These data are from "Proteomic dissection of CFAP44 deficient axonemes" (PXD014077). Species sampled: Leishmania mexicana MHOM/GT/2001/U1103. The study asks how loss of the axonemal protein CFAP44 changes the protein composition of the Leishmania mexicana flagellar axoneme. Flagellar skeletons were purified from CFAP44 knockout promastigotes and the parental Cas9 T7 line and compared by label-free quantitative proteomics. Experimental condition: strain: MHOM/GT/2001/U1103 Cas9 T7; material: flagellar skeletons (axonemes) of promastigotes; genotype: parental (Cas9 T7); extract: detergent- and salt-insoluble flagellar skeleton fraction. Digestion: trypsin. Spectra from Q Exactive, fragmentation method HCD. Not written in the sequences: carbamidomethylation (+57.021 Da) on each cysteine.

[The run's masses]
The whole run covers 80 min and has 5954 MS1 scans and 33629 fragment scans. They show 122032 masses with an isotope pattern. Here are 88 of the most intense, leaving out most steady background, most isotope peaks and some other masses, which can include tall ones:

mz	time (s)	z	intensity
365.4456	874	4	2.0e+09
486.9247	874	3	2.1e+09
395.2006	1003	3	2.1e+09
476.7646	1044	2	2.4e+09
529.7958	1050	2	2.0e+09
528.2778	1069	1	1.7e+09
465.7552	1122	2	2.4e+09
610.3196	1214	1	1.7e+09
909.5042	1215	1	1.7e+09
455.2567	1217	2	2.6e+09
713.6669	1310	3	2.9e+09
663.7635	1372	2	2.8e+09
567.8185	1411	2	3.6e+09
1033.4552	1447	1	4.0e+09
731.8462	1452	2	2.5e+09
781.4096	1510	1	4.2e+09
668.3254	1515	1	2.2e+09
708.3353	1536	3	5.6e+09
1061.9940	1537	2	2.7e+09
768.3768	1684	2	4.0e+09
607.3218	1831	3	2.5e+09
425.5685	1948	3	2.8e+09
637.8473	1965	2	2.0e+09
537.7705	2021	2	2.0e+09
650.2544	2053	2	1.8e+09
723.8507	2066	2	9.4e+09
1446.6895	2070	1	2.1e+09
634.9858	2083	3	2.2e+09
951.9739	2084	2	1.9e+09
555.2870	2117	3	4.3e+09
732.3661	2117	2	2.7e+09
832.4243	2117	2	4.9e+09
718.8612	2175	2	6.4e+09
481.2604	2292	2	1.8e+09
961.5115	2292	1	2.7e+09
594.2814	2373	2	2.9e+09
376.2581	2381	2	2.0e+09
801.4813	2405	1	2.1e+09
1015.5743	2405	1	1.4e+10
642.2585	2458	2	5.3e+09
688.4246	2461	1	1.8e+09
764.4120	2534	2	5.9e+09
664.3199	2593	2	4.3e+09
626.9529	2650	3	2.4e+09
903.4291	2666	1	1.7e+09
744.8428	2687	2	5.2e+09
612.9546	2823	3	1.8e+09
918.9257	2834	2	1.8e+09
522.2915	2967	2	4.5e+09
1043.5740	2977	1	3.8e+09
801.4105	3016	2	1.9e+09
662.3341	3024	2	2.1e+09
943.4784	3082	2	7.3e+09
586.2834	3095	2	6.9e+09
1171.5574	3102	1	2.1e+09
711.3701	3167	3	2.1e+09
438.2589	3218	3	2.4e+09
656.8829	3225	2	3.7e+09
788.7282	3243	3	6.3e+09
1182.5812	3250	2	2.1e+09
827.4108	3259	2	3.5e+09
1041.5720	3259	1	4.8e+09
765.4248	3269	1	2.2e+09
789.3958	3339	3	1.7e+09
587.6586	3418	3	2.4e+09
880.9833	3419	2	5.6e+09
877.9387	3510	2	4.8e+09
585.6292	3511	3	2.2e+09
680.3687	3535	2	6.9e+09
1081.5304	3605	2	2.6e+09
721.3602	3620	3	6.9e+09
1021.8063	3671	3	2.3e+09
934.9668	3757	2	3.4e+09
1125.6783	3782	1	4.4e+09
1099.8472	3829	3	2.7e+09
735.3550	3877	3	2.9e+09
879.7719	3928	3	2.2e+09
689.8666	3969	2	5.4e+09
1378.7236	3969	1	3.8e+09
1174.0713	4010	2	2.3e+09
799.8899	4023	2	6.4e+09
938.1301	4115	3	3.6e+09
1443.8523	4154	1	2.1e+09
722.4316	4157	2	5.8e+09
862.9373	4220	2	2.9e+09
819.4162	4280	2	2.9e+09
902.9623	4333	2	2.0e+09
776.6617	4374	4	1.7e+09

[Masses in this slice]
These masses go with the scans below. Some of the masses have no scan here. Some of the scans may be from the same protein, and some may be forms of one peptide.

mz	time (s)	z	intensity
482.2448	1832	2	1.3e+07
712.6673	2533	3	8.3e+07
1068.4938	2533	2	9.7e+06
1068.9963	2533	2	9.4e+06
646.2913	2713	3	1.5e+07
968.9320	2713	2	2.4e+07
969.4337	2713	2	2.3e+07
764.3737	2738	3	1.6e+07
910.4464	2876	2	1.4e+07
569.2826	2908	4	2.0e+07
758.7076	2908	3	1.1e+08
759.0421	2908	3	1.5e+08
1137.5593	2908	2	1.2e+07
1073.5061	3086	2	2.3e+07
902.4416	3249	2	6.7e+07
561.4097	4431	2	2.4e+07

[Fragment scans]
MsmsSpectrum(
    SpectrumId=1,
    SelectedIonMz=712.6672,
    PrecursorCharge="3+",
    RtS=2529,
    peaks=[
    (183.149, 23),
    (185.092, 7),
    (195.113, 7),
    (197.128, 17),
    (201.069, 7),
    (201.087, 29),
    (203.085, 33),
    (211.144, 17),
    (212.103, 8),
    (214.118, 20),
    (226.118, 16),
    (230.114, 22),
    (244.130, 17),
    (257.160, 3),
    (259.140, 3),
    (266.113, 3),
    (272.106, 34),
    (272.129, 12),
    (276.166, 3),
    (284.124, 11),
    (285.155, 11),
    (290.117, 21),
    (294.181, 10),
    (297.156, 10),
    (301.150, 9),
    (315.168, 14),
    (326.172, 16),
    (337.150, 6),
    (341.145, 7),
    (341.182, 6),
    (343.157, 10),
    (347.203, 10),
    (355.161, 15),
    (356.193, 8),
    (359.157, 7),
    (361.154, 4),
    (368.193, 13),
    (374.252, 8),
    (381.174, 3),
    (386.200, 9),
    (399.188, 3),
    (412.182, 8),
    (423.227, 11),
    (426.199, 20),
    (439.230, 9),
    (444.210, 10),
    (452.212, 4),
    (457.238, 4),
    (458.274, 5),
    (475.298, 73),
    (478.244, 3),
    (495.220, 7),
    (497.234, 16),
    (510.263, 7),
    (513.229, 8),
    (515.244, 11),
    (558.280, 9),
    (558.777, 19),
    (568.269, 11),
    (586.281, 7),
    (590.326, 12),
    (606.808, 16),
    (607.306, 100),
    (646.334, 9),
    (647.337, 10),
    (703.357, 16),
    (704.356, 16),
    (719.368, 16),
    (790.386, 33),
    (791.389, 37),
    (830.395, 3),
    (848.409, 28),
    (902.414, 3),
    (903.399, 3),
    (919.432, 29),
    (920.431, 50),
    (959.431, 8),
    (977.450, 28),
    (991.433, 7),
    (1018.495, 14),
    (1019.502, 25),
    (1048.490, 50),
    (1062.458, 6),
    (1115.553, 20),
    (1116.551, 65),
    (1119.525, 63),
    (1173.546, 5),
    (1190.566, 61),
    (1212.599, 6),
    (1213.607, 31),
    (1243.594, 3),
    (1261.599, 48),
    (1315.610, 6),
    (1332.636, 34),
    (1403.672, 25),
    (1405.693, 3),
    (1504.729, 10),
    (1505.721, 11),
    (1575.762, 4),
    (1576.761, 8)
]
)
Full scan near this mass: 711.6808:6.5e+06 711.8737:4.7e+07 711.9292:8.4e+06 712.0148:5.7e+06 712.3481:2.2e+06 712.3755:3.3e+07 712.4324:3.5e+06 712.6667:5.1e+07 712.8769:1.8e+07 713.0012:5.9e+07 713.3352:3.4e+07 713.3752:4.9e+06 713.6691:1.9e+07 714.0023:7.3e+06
Labelled peaks:
m/z 374.252: y3
m/z 475.298: y4
m/z 590.326: y5
m/z 719.368: y6
m/z 848.409: y7
m/z 977.450: y8
m/z 1048.490: y9
m/z 1119.525: y10
m/z 1190.566: y11
m/z 1261.599: y12
m/z 1332.636: y13
m/z 1403.672: y14
m/z 1504.729: y15
m/z 1575.762: y16
m/z 203.085: b2
m/z 290.117: b3
m/z 361.154: b4
m/z 458.274: y4-17
m/z 830.395: y7-18
m/z 1173.546: y11-17
m/z 1243.594: y12-18
m/z 1315.610: y13-17
m/z 272.106: b3-18
m/z 212.103: internal SAA-18
m/z 214.118: internal AAA
m/z 226.118: internal ATA-18
m/z 230.114: internal SAA
m/z 244.130: internal ATA
m/z 285.155: internal AAAA
m/z 315.168: internal ATAA
m/z 359.157: internal SAAE
m/z 1505.721: y15 13C
Top candidate: AMSAAEATAAAAAAEEEDTRAK
Certainty: 0.99
Not ruled out: -
Source protein: Uncharacterized protein (LMXM_36_5340, E9ATW8)
Probable second peptide in the scan: PLPPVESGPAAMTR (2+), giving b2 211.144, y2 276.166, y4 478.244, y6 646.334, y7 703.357, y8 790.386, y9 919.432, y10 1018.495, y11 1115.553, y12 1212.599

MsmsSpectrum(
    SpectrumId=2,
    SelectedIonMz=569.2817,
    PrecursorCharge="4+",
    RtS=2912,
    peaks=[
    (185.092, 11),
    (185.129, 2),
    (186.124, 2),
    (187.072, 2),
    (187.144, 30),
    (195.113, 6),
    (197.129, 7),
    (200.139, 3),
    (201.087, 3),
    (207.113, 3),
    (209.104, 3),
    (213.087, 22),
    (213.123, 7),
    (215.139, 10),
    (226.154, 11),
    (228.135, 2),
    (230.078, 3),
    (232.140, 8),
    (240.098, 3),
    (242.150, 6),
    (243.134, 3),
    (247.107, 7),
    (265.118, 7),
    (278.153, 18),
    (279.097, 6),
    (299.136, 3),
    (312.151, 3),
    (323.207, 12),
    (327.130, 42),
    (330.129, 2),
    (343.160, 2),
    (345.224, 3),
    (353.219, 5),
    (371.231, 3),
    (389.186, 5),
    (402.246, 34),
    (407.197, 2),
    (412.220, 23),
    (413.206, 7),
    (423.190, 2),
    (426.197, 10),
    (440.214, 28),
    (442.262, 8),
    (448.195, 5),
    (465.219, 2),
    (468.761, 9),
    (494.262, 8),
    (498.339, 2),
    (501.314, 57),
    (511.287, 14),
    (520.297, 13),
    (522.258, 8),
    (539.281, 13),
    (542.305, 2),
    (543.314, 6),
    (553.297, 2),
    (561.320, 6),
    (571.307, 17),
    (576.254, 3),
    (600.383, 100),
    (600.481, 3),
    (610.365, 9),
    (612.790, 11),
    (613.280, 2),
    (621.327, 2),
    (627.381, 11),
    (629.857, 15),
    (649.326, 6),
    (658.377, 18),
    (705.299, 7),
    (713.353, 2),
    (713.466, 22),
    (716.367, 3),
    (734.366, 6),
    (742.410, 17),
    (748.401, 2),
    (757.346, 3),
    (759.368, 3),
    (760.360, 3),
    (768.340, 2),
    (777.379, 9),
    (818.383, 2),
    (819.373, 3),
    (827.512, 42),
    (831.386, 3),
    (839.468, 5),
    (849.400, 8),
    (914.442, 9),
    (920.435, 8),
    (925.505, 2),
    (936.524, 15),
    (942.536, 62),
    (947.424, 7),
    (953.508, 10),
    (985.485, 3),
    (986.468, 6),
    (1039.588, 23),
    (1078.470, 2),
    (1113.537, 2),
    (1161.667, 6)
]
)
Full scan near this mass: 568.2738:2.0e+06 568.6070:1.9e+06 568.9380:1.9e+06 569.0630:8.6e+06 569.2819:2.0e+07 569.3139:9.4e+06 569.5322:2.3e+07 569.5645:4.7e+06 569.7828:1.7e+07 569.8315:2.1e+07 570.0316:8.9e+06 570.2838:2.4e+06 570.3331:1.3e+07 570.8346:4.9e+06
Labelled peaks:
m/z 278.153: y2
m/z 407.197: y3
m/z 649.326: y5
m/z 777.379: y6
m/z 914.442: y7
m/z 985.485: y8
m/z 1113.537: y9
m/z 713.353: y12^2
m/z 371.231: b3
m/z 442.262: b4
m/z 571.307: b5
m/z 734.366: b6
m/z 849.400: b7
m/z 920.435: b8
m/z 389.186: y3-18
m/z 759.368: y6-18
m/z 760.360: y6-17
m/z 612.790: y10-17^2
m/z 353.219: b3-18
m/z 213.123: b4-17^2
m/z 553.297: b5-18
m/z 716.367: b6-18
m/z 831.386: b7-18
m/z 543.314: a5
Top candidate: KLEAEYDALQQAHQELEMK
Certainty: 0.90
Not ruled out: -
Source protein: Uncharacterized protein (LMXM_36_5340, E9ATW8)
Probable second peptide in the scan: VPDNIVVGLGR (2+), giving b2 197.129, y2 232.140, y3 345.224, y4 402.246, b4 426.197, y5 501.314, b5 539.281, y6 600.383, y7 713.466, y8 827.512, y9 942.536, y10 1039.588

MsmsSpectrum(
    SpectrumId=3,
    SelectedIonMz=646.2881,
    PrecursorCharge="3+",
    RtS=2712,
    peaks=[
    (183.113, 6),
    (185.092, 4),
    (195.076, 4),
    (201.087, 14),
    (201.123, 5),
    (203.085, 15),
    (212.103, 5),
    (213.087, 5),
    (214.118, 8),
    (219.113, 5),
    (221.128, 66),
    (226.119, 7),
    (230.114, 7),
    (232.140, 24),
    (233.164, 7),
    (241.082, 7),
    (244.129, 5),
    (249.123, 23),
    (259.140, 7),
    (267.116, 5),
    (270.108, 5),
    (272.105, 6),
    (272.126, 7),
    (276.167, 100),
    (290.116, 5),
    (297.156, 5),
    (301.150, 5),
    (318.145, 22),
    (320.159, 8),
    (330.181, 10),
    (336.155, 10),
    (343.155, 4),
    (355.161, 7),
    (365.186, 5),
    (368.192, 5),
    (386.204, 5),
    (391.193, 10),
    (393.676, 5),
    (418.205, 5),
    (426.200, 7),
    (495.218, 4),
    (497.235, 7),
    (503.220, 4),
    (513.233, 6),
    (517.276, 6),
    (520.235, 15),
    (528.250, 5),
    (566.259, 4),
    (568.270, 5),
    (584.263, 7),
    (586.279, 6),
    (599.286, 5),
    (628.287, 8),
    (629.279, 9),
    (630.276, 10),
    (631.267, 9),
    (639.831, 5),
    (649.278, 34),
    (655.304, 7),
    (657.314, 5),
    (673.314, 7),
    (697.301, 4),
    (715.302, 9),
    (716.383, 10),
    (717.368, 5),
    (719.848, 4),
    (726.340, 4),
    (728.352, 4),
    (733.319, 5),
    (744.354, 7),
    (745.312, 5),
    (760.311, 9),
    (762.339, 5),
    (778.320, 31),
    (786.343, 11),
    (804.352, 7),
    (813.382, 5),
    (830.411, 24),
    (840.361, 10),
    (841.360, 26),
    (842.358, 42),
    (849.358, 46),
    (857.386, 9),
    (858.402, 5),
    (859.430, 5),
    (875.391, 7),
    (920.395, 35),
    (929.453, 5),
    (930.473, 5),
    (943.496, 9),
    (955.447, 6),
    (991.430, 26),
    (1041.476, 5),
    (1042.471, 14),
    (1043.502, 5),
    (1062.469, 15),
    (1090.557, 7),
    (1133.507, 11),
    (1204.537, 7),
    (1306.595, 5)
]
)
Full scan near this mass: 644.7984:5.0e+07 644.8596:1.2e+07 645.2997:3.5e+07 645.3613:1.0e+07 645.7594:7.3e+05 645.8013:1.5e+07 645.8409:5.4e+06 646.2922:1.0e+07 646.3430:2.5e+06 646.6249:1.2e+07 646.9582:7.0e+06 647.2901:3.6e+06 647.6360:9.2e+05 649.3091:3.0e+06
Relative to scan 1, this peptide measures about 199.14 Da lighter. The peaks in common include that scan's b2 and b3. Shifted by that mass: that scan's y4 to 276.167 (y2 here), y5 to 391.193 (y3 here), y6 to 520.235 (y4 here), y7 to 649.278 (y5 here), y8 to 778.320 (y6 here).
Labelled peaks:
m/z 276.167: y2
m/z 391.193: y3
m/z 520.235: y4
m/z 649.278: y5
m/z 778.320: y6
m/z 849.358: y7
m/z 920.395: y8
m/z 991.430: y9
m/z 1062.469: y10
m/z 1133.507: y11
m/z 1204.537: y12
m/z 203.085: b2
m/z 290.116: b3
m/z 733.319: b8
m/z 804.352: b9
m/z 875.391: b10
m/z 259.140: y2-17
m/z 631.267: y5-18
m/z 760.311: y6-18
m/z 272.105: b3-18
m/z 715.302: b8-18
m/z 786.343: b9-18
m/z 857.386: b10-18
m/z 212.103: internal SAA-18
m/z 214.118: internal AAA
m/z 226.119: internal ATA-18
m/z 230.114: internal SAA
m/z 244.129: internal ATA
m/z 272.126: internal AAE
Top candidate: AMSAAEATAAAAAAEEEDTR
Certainty: 0.99
Not ruled out: -
Source protein: Uncharacterized protein (LMXM_36_5340, E9ATW8)

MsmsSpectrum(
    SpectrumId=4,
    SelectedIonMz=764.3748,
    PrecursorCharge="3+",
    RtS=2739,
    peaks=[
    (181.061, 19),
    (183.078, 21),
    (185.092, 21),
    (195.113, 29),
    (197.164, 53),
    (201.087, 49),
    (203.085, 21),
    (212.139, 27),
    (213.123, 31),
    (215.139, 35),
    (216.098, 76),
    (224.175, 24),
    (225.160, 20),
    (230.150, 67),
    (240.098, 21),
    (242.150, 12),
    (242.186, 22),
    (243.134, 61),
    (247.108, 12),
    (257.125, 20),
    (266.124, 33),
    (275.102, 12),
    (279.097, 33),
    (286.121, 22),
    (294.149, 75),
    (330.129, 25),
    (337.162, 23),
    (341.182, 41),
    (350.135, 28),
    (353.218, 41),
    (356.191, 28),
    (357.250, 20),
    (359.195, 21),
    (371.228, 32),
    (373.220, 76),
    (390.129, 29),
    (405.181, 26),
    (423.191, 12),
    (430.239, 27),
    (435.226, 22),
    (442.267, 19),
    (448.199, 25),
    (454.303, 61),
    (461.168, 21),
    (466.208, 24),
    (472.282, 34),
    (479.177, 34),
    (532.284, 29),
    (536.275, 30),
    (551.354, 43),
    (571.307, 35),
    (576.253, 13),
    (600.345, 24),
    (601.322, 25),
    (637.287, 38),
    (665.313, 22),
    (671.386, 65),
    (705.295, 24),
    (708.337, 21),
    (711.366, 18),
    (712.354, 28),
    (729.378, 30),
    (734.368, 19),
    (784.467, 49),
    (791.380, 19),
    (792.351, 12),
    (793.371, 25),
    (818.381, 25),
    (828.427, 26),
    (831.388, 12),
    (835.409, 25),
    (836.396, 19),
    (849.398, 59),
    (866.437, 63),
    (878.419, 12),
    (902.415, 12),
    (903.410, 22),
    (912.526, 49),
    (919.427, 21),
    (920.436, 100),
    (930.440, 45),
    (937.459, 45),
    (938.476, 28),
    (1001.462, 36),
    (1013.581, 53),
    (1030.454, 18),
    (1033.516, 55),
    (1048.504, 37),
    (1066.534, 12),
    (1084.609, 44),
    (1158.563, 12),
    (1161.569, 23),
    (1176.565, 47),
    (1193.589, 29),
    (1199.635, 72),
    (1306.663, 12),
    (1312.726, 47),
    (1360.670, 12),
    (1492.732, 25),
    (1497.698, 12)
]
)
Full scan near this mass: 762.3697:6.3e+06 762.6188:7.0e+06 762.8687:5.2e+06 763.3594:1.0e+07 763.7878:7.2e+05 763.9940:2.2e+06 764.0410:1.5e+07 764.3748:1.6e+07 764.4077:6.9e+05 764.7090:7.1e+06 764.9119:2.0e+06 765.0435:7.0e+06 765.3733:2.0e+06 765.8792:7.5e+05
Labelled peaks:
m/z 294.149: y2
m/z 423.191: y3
m/z 536.275: y4
m/z 665.313: y5
m/z 793.371: y6
m/z 930.440: y7
m/z 1001.462: y8
m/z 242.186: b2
m/z 371.228: b3
m/z 442.267: b4
m/z 571.307: b5
m/z 734.368: b6
m/z 849.398: b7
m/z 920.436: b8
m/z 1033.516: b9
m/z 1161.569: b10
m/z 1360.670: b12
m/z 230.150: y2-64
m/z 359.195: y3-64
m/z 405.181: y3-18
m/z 601.322: y5-64
m/z 729.378: y6-64
m/z 866.437: y7-64
m/z 1193.589: y10-64
m/z 712.354: y12-18^2
m/z 1492.732: y13-64
m/z 224.175: b2-18
m/z 225.160: b2-17
m/z 353.218: b3-18
m/z 213.123: b4-17^2
m/z 831.388: b7-18
m/z 902.415: b8-18
m/z 903.410: b8-17
m/z 330.129: internal EAE
m/z 337.162: internal QAH
m/z 350.135: internal YDA
m/z 479.177: internal AEYD
Top candidate: KLEAEYDALQQAHQELEM(+15.99)K with an M+1 precursor
Certainty: 0.99
Not ruled out: -
Source protein: Uncharacterized protein (LMXM_36_5340, E9ATW8)

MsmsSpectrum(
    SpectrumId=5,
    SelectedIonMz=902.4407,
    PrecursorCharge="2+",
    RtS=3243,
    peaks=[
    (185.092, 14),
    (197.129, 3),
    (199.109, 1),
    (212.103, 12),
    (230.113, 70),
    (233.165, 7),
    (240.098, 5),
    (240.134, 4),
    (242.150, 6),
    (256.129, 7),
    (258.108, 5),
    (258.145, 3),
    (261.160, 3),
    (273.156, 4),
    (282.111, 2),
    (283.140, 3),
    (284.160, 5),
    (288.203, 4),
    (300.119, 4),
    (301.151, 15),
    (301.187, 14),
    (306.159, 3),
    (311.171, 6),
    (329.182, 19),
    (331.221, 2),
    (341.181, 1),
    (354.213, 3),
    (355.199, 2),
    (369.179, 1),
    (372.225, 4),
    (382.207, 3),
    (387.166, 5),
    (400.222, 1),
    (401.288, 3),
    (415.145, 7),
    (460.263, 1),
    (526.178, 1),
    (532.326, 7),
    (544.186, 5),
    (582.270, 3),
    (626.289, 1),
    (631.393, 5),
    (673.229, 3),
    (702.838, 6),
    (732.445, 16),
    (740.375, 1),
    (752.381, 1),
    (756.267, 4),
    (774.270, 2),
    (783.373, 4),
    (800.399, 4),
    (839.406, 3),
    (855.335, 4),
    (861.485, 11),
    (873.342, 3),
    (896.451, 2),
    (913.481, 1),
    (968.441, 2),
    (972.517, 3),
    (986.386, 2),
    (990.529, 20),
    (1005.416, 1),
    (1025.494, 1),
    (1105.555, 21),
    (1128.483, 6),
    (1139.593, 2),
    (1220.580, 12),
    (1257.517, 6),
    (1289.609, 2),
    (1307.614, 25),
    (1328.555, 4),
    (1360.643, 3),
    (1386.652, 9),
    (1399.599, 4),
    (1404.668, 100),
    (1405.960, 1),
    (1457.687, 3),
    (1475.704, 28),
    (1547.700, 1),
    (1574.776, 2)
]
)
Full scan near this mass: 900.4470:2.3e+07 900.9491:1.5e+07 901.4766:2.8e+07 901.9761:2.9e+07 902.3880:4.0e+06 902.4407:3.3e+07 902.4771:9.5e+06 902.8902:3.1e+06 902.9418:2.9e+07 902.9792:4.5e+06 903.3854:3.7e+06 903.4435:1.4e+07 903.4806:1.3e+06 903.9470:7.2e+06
Labelled peaks:
m/z 288.203: y2
m/z 401.288: y3
m/z 532.326: y4
m/z 631.393: y5
m/z 732.445: y6
m/z 861.485: y7
m/z 990.529: y8
m/z 1105.555: y9
m/z 1220.580: y10
m/z 1307.614: y11
m/z 1404.668: y12
m/z 702.838: y12^2
m/z 1475.704: y13
m/z 1574.776: y14
m/z 230.113: b3
m/z 329.182: b4
m/z 400.222: b5
m/z 972.517: y8-18
m/z 1289.609: y11-18
m/z 1386.652: y12-18
m/z 1457.687: y13-18
m/z 212.103: b3-18
m/z 311.171: b4-18
m/z 382.207: b5-18
m/z 301.187: a4
m/z 372.225: a5
m/z 185.092: internal PS
m/z 242.150: internal AAV
m/z 256.129: internal APS
m/z 282.111: internal PSD-18
m/z 300.119: internal PSD
m/z 355.199: internal VAPS
m/z 415.145: internal PSDD
m/z 544.186: internal PSDDE
m/z 673.229: internal PSDDEE
Top candidate: SAAVAPSDDEETVMLLR
Certainty: 0.99
Not ruled out: -
Source protein: Uncharacterized protein (LMXM_36_5340, E9ATW8)

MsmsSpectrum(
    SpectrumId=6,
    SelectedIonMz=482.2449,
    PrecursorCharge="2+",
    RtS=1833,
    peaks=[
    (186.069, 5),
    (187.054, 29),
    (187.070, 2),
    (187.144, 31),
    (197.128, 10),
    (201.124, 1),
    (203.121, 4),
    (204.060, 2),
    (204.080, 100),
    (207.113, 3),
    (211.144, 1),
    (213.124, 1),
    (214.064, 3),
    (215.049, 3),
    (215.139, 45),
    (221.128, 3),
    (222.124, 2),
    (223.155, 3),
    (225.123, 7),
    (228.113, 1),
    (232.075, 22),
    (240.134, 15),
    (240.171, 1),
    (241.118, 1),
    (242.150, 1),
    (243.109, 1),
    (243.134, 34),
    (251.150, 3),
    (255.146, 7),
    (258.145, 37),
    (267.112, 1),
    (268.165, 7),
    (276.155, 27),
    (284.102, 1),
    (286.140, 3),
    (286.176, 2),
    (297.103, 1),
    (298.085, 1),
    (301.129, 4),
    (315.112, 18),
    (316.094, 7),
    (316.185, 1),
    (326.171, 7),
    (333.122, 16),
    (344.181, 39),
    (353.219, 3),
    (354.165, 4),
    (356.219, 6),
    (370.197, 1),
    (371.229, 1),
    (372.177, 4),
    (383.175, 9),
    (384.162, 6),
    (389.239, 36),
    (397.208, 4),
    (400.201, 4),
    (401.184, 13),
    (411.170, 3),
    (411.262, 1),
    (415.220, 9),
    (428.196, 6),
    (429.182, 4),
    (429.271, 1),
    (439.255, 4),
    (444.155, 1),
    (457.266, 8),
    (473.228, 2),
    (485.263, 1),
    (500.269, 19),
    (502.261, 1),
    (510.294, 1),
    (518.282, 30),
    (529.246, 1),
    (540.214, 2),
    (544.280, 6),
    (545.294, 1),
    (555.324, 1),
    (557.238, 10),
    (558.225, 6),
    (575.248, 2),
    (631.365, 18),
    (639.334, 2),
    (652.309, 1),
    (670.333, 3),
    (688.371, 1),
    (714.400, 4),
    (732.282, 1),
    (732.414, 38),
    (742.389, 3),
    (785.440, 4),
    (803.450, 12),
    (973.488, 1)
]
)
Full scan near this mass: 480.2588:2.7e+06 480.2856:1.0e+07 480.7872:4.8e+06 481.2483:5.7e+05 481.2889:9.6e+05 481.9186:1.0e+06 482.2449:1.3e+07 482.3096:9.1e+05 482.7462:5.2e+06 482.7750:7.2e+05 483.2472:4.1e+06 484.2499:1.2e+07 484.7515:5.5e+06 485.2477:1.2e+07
Labelled peaks:
m/z 276.155: y2
m/z 389.239: y3
m/z 518.282: y4
m/z 631.365: y5
m/z 316.185: y5^2
m/z 732.414: y6
m/z 803.450: y7
m/z 232.075: b2
m/z 333.122: b3
m/z 575.248: b5
m/z 258.145: y2-18
m/z 371.229: y3-18
m/z 500.269: y4-18
m/z 714.400: y6-18
m/z 785.440: y7-18
m/z 214.064: b2-18
m/z 315.112: b3-18
m/z 428.196: b4-18
m/z 557.238: b5-18
m/z 204.080: a2
m/z 187.144: internal TL-28
m/z 197.128: internal TL-18
m/z 215.139: internal TL
m/z 225.123: internal LE-18
m/z 243.134: internal LE
m/z 268.165: internal ATL-18
m/z 286.176: internal ATL
m/z 326.171: internal TLE-18
m/z 344.181: internal TLE
m/z 354.165: internal ELE-18
m/z 356.219: internal LEL
m/z 372.177: internal ELE
m/z 415.220: internal ATLE
m/z 457.266: internal TLEL
m/z 485.263: internal LELE
Top candidate: CATLELEK
Certainty: 0.99
Not ruled out: -
Source protein: Uncharacterized protein (LMXM_36_5340, E9ATW8)

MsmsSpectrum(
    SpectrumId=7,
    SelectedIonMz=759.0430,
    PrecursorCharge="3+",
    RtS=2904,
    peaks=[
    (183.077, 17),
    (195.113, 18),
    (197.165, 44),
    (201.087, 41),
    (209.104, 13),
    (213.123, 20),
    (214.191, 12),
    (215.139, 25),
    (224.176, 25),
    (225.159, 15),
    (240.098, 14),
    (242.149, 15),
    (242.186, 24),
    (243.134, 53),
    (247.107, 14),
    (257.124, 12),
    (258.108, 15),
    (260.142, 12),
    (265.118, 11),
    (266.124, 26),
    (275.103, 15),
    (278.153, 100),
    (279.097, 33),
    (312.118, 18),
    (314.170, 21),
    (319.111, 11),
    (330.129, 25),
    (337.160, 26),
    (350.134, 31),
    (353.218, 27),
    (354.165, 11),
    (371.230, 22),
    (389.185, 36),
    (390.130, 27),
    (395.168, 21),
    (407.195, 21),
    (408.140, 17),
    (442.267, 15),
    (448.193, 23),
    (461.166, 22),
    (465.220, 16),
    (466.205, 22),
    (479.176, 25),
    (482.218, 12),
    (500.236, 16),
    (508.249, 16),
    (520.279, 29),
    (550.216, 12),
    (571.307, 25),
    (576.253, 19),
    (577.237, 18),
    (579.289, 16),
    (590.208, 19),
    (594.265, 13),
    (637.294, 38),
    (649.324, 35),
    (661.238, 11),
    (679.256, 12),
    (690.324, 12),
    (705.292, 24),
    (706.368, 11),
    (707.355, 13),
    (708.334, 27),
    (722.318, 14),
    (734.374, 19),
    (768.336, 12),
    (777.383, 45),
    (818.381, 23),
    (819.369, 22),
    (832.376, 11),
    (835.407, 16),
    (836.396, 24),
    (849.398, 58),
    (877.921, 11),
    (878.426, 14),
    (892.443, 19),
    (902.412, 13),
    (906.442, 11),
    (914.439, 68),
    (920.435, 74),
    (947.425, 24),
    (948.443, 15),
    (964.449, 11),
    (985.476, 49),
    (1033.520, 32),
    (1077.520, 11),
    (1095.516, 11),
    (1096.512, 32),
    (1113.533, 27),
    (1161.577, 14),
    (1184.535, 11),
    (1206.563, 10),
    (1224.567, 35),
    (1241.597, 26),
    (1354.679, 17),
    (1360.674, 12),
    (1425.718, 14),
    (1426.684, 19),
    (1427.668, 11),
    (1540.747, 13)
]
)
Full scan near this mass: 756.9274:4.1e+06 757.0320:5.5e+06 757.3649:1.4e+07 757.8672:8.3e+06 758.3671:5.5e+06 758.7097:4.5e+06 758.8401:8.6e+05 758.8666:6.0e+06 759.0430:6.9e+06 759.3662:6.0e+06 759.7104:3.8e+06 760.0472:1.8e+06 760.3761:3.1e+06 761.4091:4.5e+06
Labelled peaks:
m/z 278.153: y2
m/z 407.195: y3
m/z 520.279: y4
m/z 649.324: y5
m/z 777.383: y6
m/z 914.439: y7
m/z 985.476: y8
m/z 1113.533: y9
m/z 1241.597: y10
m/z 1354.679: y11
m/z 1425.718: y12
m/z 1540.747: y13
m/z 242.186: b2
m/z 371.230: b3
m/z 442.267: b4
m/z 571.307: b5
m/z 734.374: b6
m/z 849.398: b7
m/z 920.435: b8
m/z 1033.520: b9
m/z 1161.577: b10
m/z 1360.674: b12
m/z 877.921: b15^2
m/z 260.142: y2-18
m/z 389.185: y3-18
m/z 1095.516: y9-18
m/z 1096.512: y9-17
m/z 1224.567: y10-17
m/z 224.176: b2-18
m/z 225.159: b2-17
m/z 353.218: b3-18
m/z 213.123: b4-17^2
m/z 832.376: b7-17
m/z 214.191: a2
m/z 892.443: a8
m/z 183.077: internal EA-18
m/z 201.087: internal EA
m/z 209.104: internal AH
m/z 215.139: internal LE-28
m/z 240.098: internal QE-18
m/z 242.149: internal LQ
m/z 243.134: internal LE
m/z 257.124: internal QQ
m/z 258.108: internal QE
m/z 266.124: internal HQ
m/z 279.097: internal YD
m/z 312.118: internal EAE-18
m/z 314.170: internal LEA
m/z 330.129: internal EAE
m/z 337.160: internal QAH
m/z 350.134: internal YDA
m/z 390.130: internal EYD-18
m/z 395.168: internal HQE
m/z 408.140: internal EYD
m/z 465.220: internal QQAH
m/z 466.205: internal AHQE
m/z 479.176: internal AEYD
m/z 500.236: internal QELE
m/z 508.249: internal HQEL
m/z 878.426: b15^2 13C
Top candidate: KLEAEYDALQQAHQELEMK with an M+1 precursor
Certainty: 0.99
Not ruled out: -
Source protein: Uncharacterized protein (LMXM_36_5340, E9ATW8)

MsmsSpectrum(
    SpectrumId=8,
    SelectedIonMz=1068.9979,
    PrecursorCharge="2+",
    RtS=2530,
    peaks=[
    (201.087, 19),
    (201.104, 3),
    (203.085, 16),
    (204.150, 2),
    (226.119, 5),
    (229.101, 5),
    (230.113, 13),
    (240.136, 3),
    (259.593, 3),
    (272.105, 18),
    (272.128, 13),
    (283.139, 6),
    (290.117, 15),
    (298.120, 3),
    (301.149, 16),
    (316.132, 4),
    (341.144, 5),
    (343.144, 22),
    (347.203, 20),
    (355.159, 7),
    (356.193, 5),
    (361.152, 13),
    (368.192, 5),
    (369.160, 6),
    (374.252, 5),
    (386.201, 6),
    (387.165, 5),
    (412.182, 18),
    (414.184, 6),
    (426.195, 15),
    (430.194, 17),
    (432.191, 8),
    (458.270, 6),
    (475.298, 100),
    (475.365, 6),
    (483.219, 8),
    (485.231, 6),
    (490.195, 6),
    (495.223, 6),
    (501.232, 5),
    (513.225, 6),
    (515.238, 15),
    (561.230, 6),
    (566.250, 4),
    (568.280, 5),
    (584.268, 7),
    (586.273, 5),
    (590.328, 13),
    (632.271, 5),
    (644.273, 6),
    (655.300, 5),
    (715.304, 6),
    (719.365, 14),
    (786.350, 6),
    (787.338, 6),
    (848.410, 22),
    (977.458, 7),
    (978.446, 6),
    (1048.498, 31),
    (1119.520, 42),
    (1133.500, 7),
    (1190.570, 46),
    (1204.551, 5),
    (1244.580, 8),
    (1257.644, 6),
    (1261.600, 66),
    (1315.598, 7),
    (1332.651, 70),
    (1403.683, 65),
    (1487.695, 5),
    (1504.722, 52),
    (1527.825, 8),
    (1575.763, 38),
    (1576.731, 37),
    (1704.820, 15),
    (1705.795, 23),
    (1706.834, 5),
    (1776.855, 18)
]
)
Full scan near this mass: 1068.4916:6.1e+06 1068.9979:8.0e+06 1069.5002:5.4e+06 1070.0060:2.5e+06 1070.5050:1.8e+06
Labelled peaks:
m/z 374.252: y3
m/z 475.298: y4
m/z 590.328: y5
m/z 719.365: y6
m/z 848.410: y7
m/z 977.458: y8
m/z 1048.498: y9
m/z 1119.520: y10
m/z 1190.570: y11
m/z 1261.600: y12
m/z 1332.651: y13
m/z 1403.683: y14
m/z 1504.722: y15
m/z 1575.763: y16
m/z 1704.820: y17
m/z 203.085: b2
m/z 290.117: b3
m/z 361.152: b4
m/z 432.191: b5
m/z 561.230: b6
m/z 632.271: b7
m/z 458.270: y4-17
m/z 1244.580: y12-17
m/z 1315.598: y13-17
m/z 1487.695: y15-17
m/z 272.105: b3-18
m/z 343.144: b4-18
m/z 414.184: b5-18
m/z 715.304: b8-18
m/z 786.350: b9-18
m/z 201.087: internal AE
m/z 230.113: internal SAA
Top candidate: AMSAAEATAAAAAAEEEDTRAK with an M+1 precursor
Certainty: 0.99
Not ruled out: -
Source protein: Uncharacterized protein (LMXM_36_5340, E9ATW8)

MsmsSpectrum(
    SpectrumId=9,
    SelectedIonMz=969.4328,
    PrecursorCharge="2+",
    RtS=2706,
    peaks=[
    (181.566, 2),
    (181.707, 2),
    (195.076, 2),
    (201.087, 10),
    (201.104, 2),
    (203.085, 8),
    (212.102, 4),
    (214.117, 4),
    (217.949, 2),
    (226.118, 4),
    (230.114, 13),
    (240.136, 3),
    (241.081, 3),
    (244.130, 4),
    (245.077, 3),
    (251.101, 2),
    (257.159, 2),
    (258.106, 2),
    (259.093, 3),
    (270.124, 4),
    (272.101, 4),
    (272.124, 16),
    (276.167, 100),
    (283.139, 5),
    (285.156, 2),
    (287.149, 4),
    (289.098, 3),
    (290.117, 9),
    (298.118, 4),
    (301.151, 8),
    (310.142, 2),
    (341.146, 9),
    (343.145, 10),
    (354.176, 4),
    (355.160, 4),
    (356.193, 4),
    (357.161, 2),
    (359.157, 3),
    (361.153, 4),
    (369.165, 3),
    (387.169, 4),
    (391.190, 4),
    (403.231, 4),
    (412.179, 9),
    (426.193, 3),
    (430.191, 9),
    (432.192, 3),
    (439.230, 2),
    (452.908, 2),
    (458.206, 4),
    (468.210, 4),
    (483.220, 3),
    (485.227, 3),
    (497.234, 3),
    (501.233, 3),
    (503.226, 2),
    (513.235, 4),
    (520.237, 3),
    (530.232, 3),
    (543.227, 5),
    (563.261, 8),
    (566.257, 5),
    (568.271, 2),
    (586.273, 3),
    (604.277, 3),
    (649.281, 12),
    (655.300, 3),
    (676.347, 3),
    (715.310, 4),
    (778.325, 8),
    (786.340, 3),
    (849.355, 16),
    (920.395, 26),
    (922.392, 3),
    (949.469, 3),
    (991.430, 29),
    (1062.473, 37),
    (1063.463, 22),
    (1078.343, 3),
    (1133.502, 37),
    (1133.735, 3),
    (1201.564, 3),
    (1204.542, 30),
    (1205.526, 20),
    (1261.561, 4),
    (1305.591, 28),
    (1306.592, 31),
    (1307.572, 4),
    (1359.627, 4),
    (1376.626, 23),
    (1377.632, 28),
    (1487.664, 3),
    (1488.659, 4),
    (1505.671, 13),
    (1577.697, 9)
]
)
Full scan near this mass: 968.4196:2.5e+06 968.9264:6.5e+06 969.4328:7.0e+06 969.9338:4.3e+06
Labelled peaks:
m/z 276.167: y2
m/z 391.190: y3
m/z 520.237: y4
m/z 649.281: y5
m/z 778.325: y6
m/z 849.355: y7
m/z 920.395: y8
m/z 991.430: y9
m/z 1062.473: y10
m/z 1133.502: y11
m/z 1204.542: y12
m/z 1305.591: y13
m/z 1376.626: y14
m/z 1505.671: y15
m/z 203.085: b2
m/z 290.117: b3
m/z 361.153: b4
m/z 432.192: b5
m/z 1487.664: y15-18
m/z 1488.659: y15-17
m/z 343.145: b4-18
m/z 543.227: b6-18
m/z 715.310: b8-18
m/z 786.340: b9-18
m/z 201.087: internal AE
m/z 212.102: internal SAA-18
m/z 214.117: internal AAA
m/z 226.118: internal ATA-18
m/z 230.114: internal SAA
m/z 241.081: internal EE-18
m/z 244.130: internal ATA
m/z 245.077: internal ED
m/z 259.093: internal EE
m/z 272.124: internal AAE
m/z 285.156: internal AAAA
m/z 359.157: internal SAAE
m/z 1306.592: y13 13C
m/z 1377.632: y14 13C
Top candidate: AMSAAEATAAAAAAEEEDTR with an M+1 precursor
Certainty: 0.99
Not ruled out: -
Source protein: Uncharacterized protein (LMXM_36_5340, E9ATW8)

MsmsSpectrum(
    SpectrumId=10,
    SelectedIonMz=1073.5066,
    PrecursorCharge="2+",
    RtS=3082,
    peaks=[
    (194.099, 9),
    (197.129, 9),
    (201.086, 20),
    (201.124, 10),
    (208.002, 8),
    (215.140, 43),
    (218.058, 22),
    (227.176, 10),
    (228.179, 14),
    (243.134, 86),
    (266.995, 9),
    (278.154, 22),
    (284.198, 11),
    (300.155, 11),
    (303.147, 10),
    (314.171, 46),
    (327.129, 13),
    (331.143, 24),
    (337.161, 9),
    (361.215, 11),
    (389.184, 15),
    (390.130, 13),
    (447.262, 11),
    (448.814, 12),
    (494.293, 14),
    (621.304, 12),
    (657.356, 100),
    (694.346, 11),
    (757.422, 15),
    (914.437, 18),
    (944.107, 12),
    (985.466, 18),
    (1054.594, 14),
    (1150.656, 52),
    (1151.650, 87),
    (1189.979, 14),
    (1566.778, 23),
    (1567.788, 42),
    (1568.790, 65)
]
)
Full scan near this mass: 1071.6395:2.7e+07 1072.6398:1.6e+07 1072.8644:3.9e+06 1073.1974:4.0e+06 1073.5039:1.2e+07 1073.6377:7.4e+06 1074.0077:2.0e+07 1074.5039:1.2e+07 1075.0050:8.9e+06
Against scan 2, this peptide measures about 128.10 Da lighter. Shared peaks include scan 2's y2, y7 and y8. Shifted by that mass: scan 2's b3 to 243.134 (b2 here), b4 to 314.171 (b3 here).
Labelled peaks:
m/z 278.154: y2
m/z 914.437: y7
m/z 985.466: y8
m/z 621.304: y10^2
m/z 243.134: b2
m/z 314.171: b3
m/z 389.184: y3-18
m/z 215.140: a2
m/z 300.155: internal DAL
m/z 337.161: internal QAH
Top candidate: LEAEYDALQQAHQELEMK
Certainty: 0.85
Not ruled out: anything else (0.15)
Source protein: Uncharacterized protein (LMXM_36_5340, E9ATW8)

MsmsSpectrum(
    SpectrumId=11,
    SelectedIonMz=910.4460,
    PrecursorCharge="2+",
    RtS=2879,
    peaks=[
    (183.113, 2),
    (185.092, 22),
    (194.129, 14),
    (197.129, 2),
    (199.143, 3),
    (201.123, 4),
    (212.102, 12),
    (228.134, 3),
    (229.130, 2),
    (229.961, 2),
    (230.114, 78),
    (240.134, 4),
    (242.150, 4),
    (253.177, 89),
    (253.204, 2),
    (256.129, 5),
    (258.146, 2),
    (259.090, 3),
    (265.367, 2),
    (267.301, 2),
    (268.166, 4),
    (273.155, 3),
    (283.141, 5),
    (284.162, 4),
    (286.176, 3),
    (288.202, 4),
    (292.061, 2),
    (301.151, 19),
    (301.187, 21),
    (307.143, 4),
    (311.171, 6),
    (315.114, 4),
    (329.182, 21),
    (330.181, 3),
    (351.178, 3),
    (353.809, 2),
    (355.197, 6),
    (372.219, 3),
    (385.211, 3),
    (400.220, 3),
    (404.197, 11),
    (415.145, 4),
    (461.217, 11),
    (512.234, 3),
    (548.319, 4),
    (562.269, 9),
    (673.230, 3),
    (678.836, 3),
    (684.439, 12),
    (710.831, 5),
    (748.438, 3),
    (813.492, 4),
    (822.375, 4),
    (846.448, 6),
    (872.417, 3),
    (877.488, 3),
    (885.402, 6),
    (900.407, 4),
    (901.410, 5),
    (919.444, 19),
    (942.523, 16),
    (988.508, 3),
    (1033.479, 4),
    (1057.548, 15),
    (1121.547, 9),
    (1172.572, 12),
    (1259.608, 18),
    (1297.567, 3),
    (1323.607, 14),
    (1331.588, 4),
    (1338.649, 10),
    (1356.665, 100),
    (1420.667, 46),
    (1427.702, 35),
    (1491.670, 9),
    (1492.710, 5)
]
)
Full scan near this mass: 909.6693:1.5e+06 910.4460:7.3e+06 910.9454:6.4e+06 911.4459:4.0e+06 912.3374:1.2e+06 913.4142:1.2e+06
Compared with scan 5, this peptide measures about 16.01 Da heavier. The peaks in common include that scan's b3, b4, b5 and y2. Shifted by that mass, divided by the ion's charge: scan 5's y7 to 877.488, y9 to 1121.547, y11 to 1323.607, y12 to 1420.667, y12^2 to 710.831.
Labelled peaks:
m/z 288.202: y2
m/z 548.319: y4
m/z 748.438: y6
m/z 877.488: y7
m/z 1121.547: y9
m/z 1323.607: y11
m/z 1420.667: y12
m/z 710.831: y12^2
m/z 1491.670: y13
m/z 230.114: b3
m/z 329.182: b4
m/z 400.220: b5
m/z 684.439: y6-64
m/z 942.523: y8-64
m/z 988.508: y8-18
m/z 1057.548: y9-64
m/z 1172.572: y10-64
m/z 1259.608: y11-64
m/z 1356.665: y12-64
m/z 678.836: y12-64^2
m/z 1427.702: y13-64
m/z 212.102: b3-18
m/z 311.171: b4-18
m/z 301.187: a4
m/z 242.150: internal AAV
m/z 256.129: internal APS
m/z 268.166: internal VAP
m/z 355.197: internal VAPS
m/z 415.145: internal PSDD
m/z 673.230: internal PSDDEE
Top candidate: SAAVAPSDDEETVM(+15.99)LLR
Certainty: 0.99
Not ruled out: -
Source protein: Uncharacterized protein (LMXM_36_5340, E9ATW8)

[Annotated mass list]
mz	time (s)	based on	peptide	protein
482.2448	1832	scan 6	CATLELEK	Uncharacterized protein (E9ATW8)
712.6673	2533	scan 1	AMSAAEATAAAAAAEEEDTRAK	Uncharacterized protein (E9ATW8)
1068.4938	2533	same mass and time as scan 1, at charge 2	AMSAAEATAAAAAAEEEDTRAK	Uncharacterized protein (E9ATW8)
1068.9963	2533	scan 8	AMSAAEATAAAAAAEEEDTRAK with an M+1 precursor	Uncharacterized protein (E9ATW8)
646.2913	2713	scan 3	AMSAAEATAAAAAAEEEDTR	Uncharacterized protein (E9ATW8)
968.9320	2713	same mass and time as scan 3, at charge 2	AMSAAEATAAAAAAEEEDTR	Uncharacterized protein (E9ATW8)
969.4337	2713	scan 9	AMSAAEATAAAAAAEEEDTR with an M+1 precursor	Uncharacterized protein (E9ATW8)
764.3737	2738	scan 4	KLEAEYDALQQAHQELEM(+15.99)K with an M+1 precursor	Uncharacterized protein (E9ATW8)
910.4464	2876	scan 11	SAAVAPSDDEETVM(+15.99)LLR	Uncharacterized protein (E9ATW8)
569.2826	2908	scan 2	KLEAEYDALQQAHQELEMK	Uncharacterized protein (E9ATW8)
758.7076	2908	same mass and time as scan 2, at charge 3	KLEAEYDALQQAHQELEMK	Uncharacterized protein (E9ATW8)
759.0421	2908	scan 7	KLEAEYDALQQAHQELEMK with an M+1 precursor	Uncharacterized protein (E9ATW8)
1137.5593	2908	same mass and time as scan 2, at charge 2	KLEAEYDALQQAHQELEMK	Uncharacterized protein (E9ATW8)
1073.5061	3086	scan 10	LEAEYDALQQAHQELEMK	Uncharacterized protein (E9ATW8)
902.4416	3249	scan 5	SAAVAPSDDEETVMLLR	Uncharacterized protein (E9ATW8)
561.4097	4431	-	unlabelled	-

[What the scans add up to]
- Scans 1, 2, 3, 4, 5, 6, 7, 8, 9, 10 and 11: 6 peptides of Uncharacterized protein (LMXM_36_5340, E9ATW8). These scans cover residues 160-186, 189-210 and 212-228 of its 863 residues.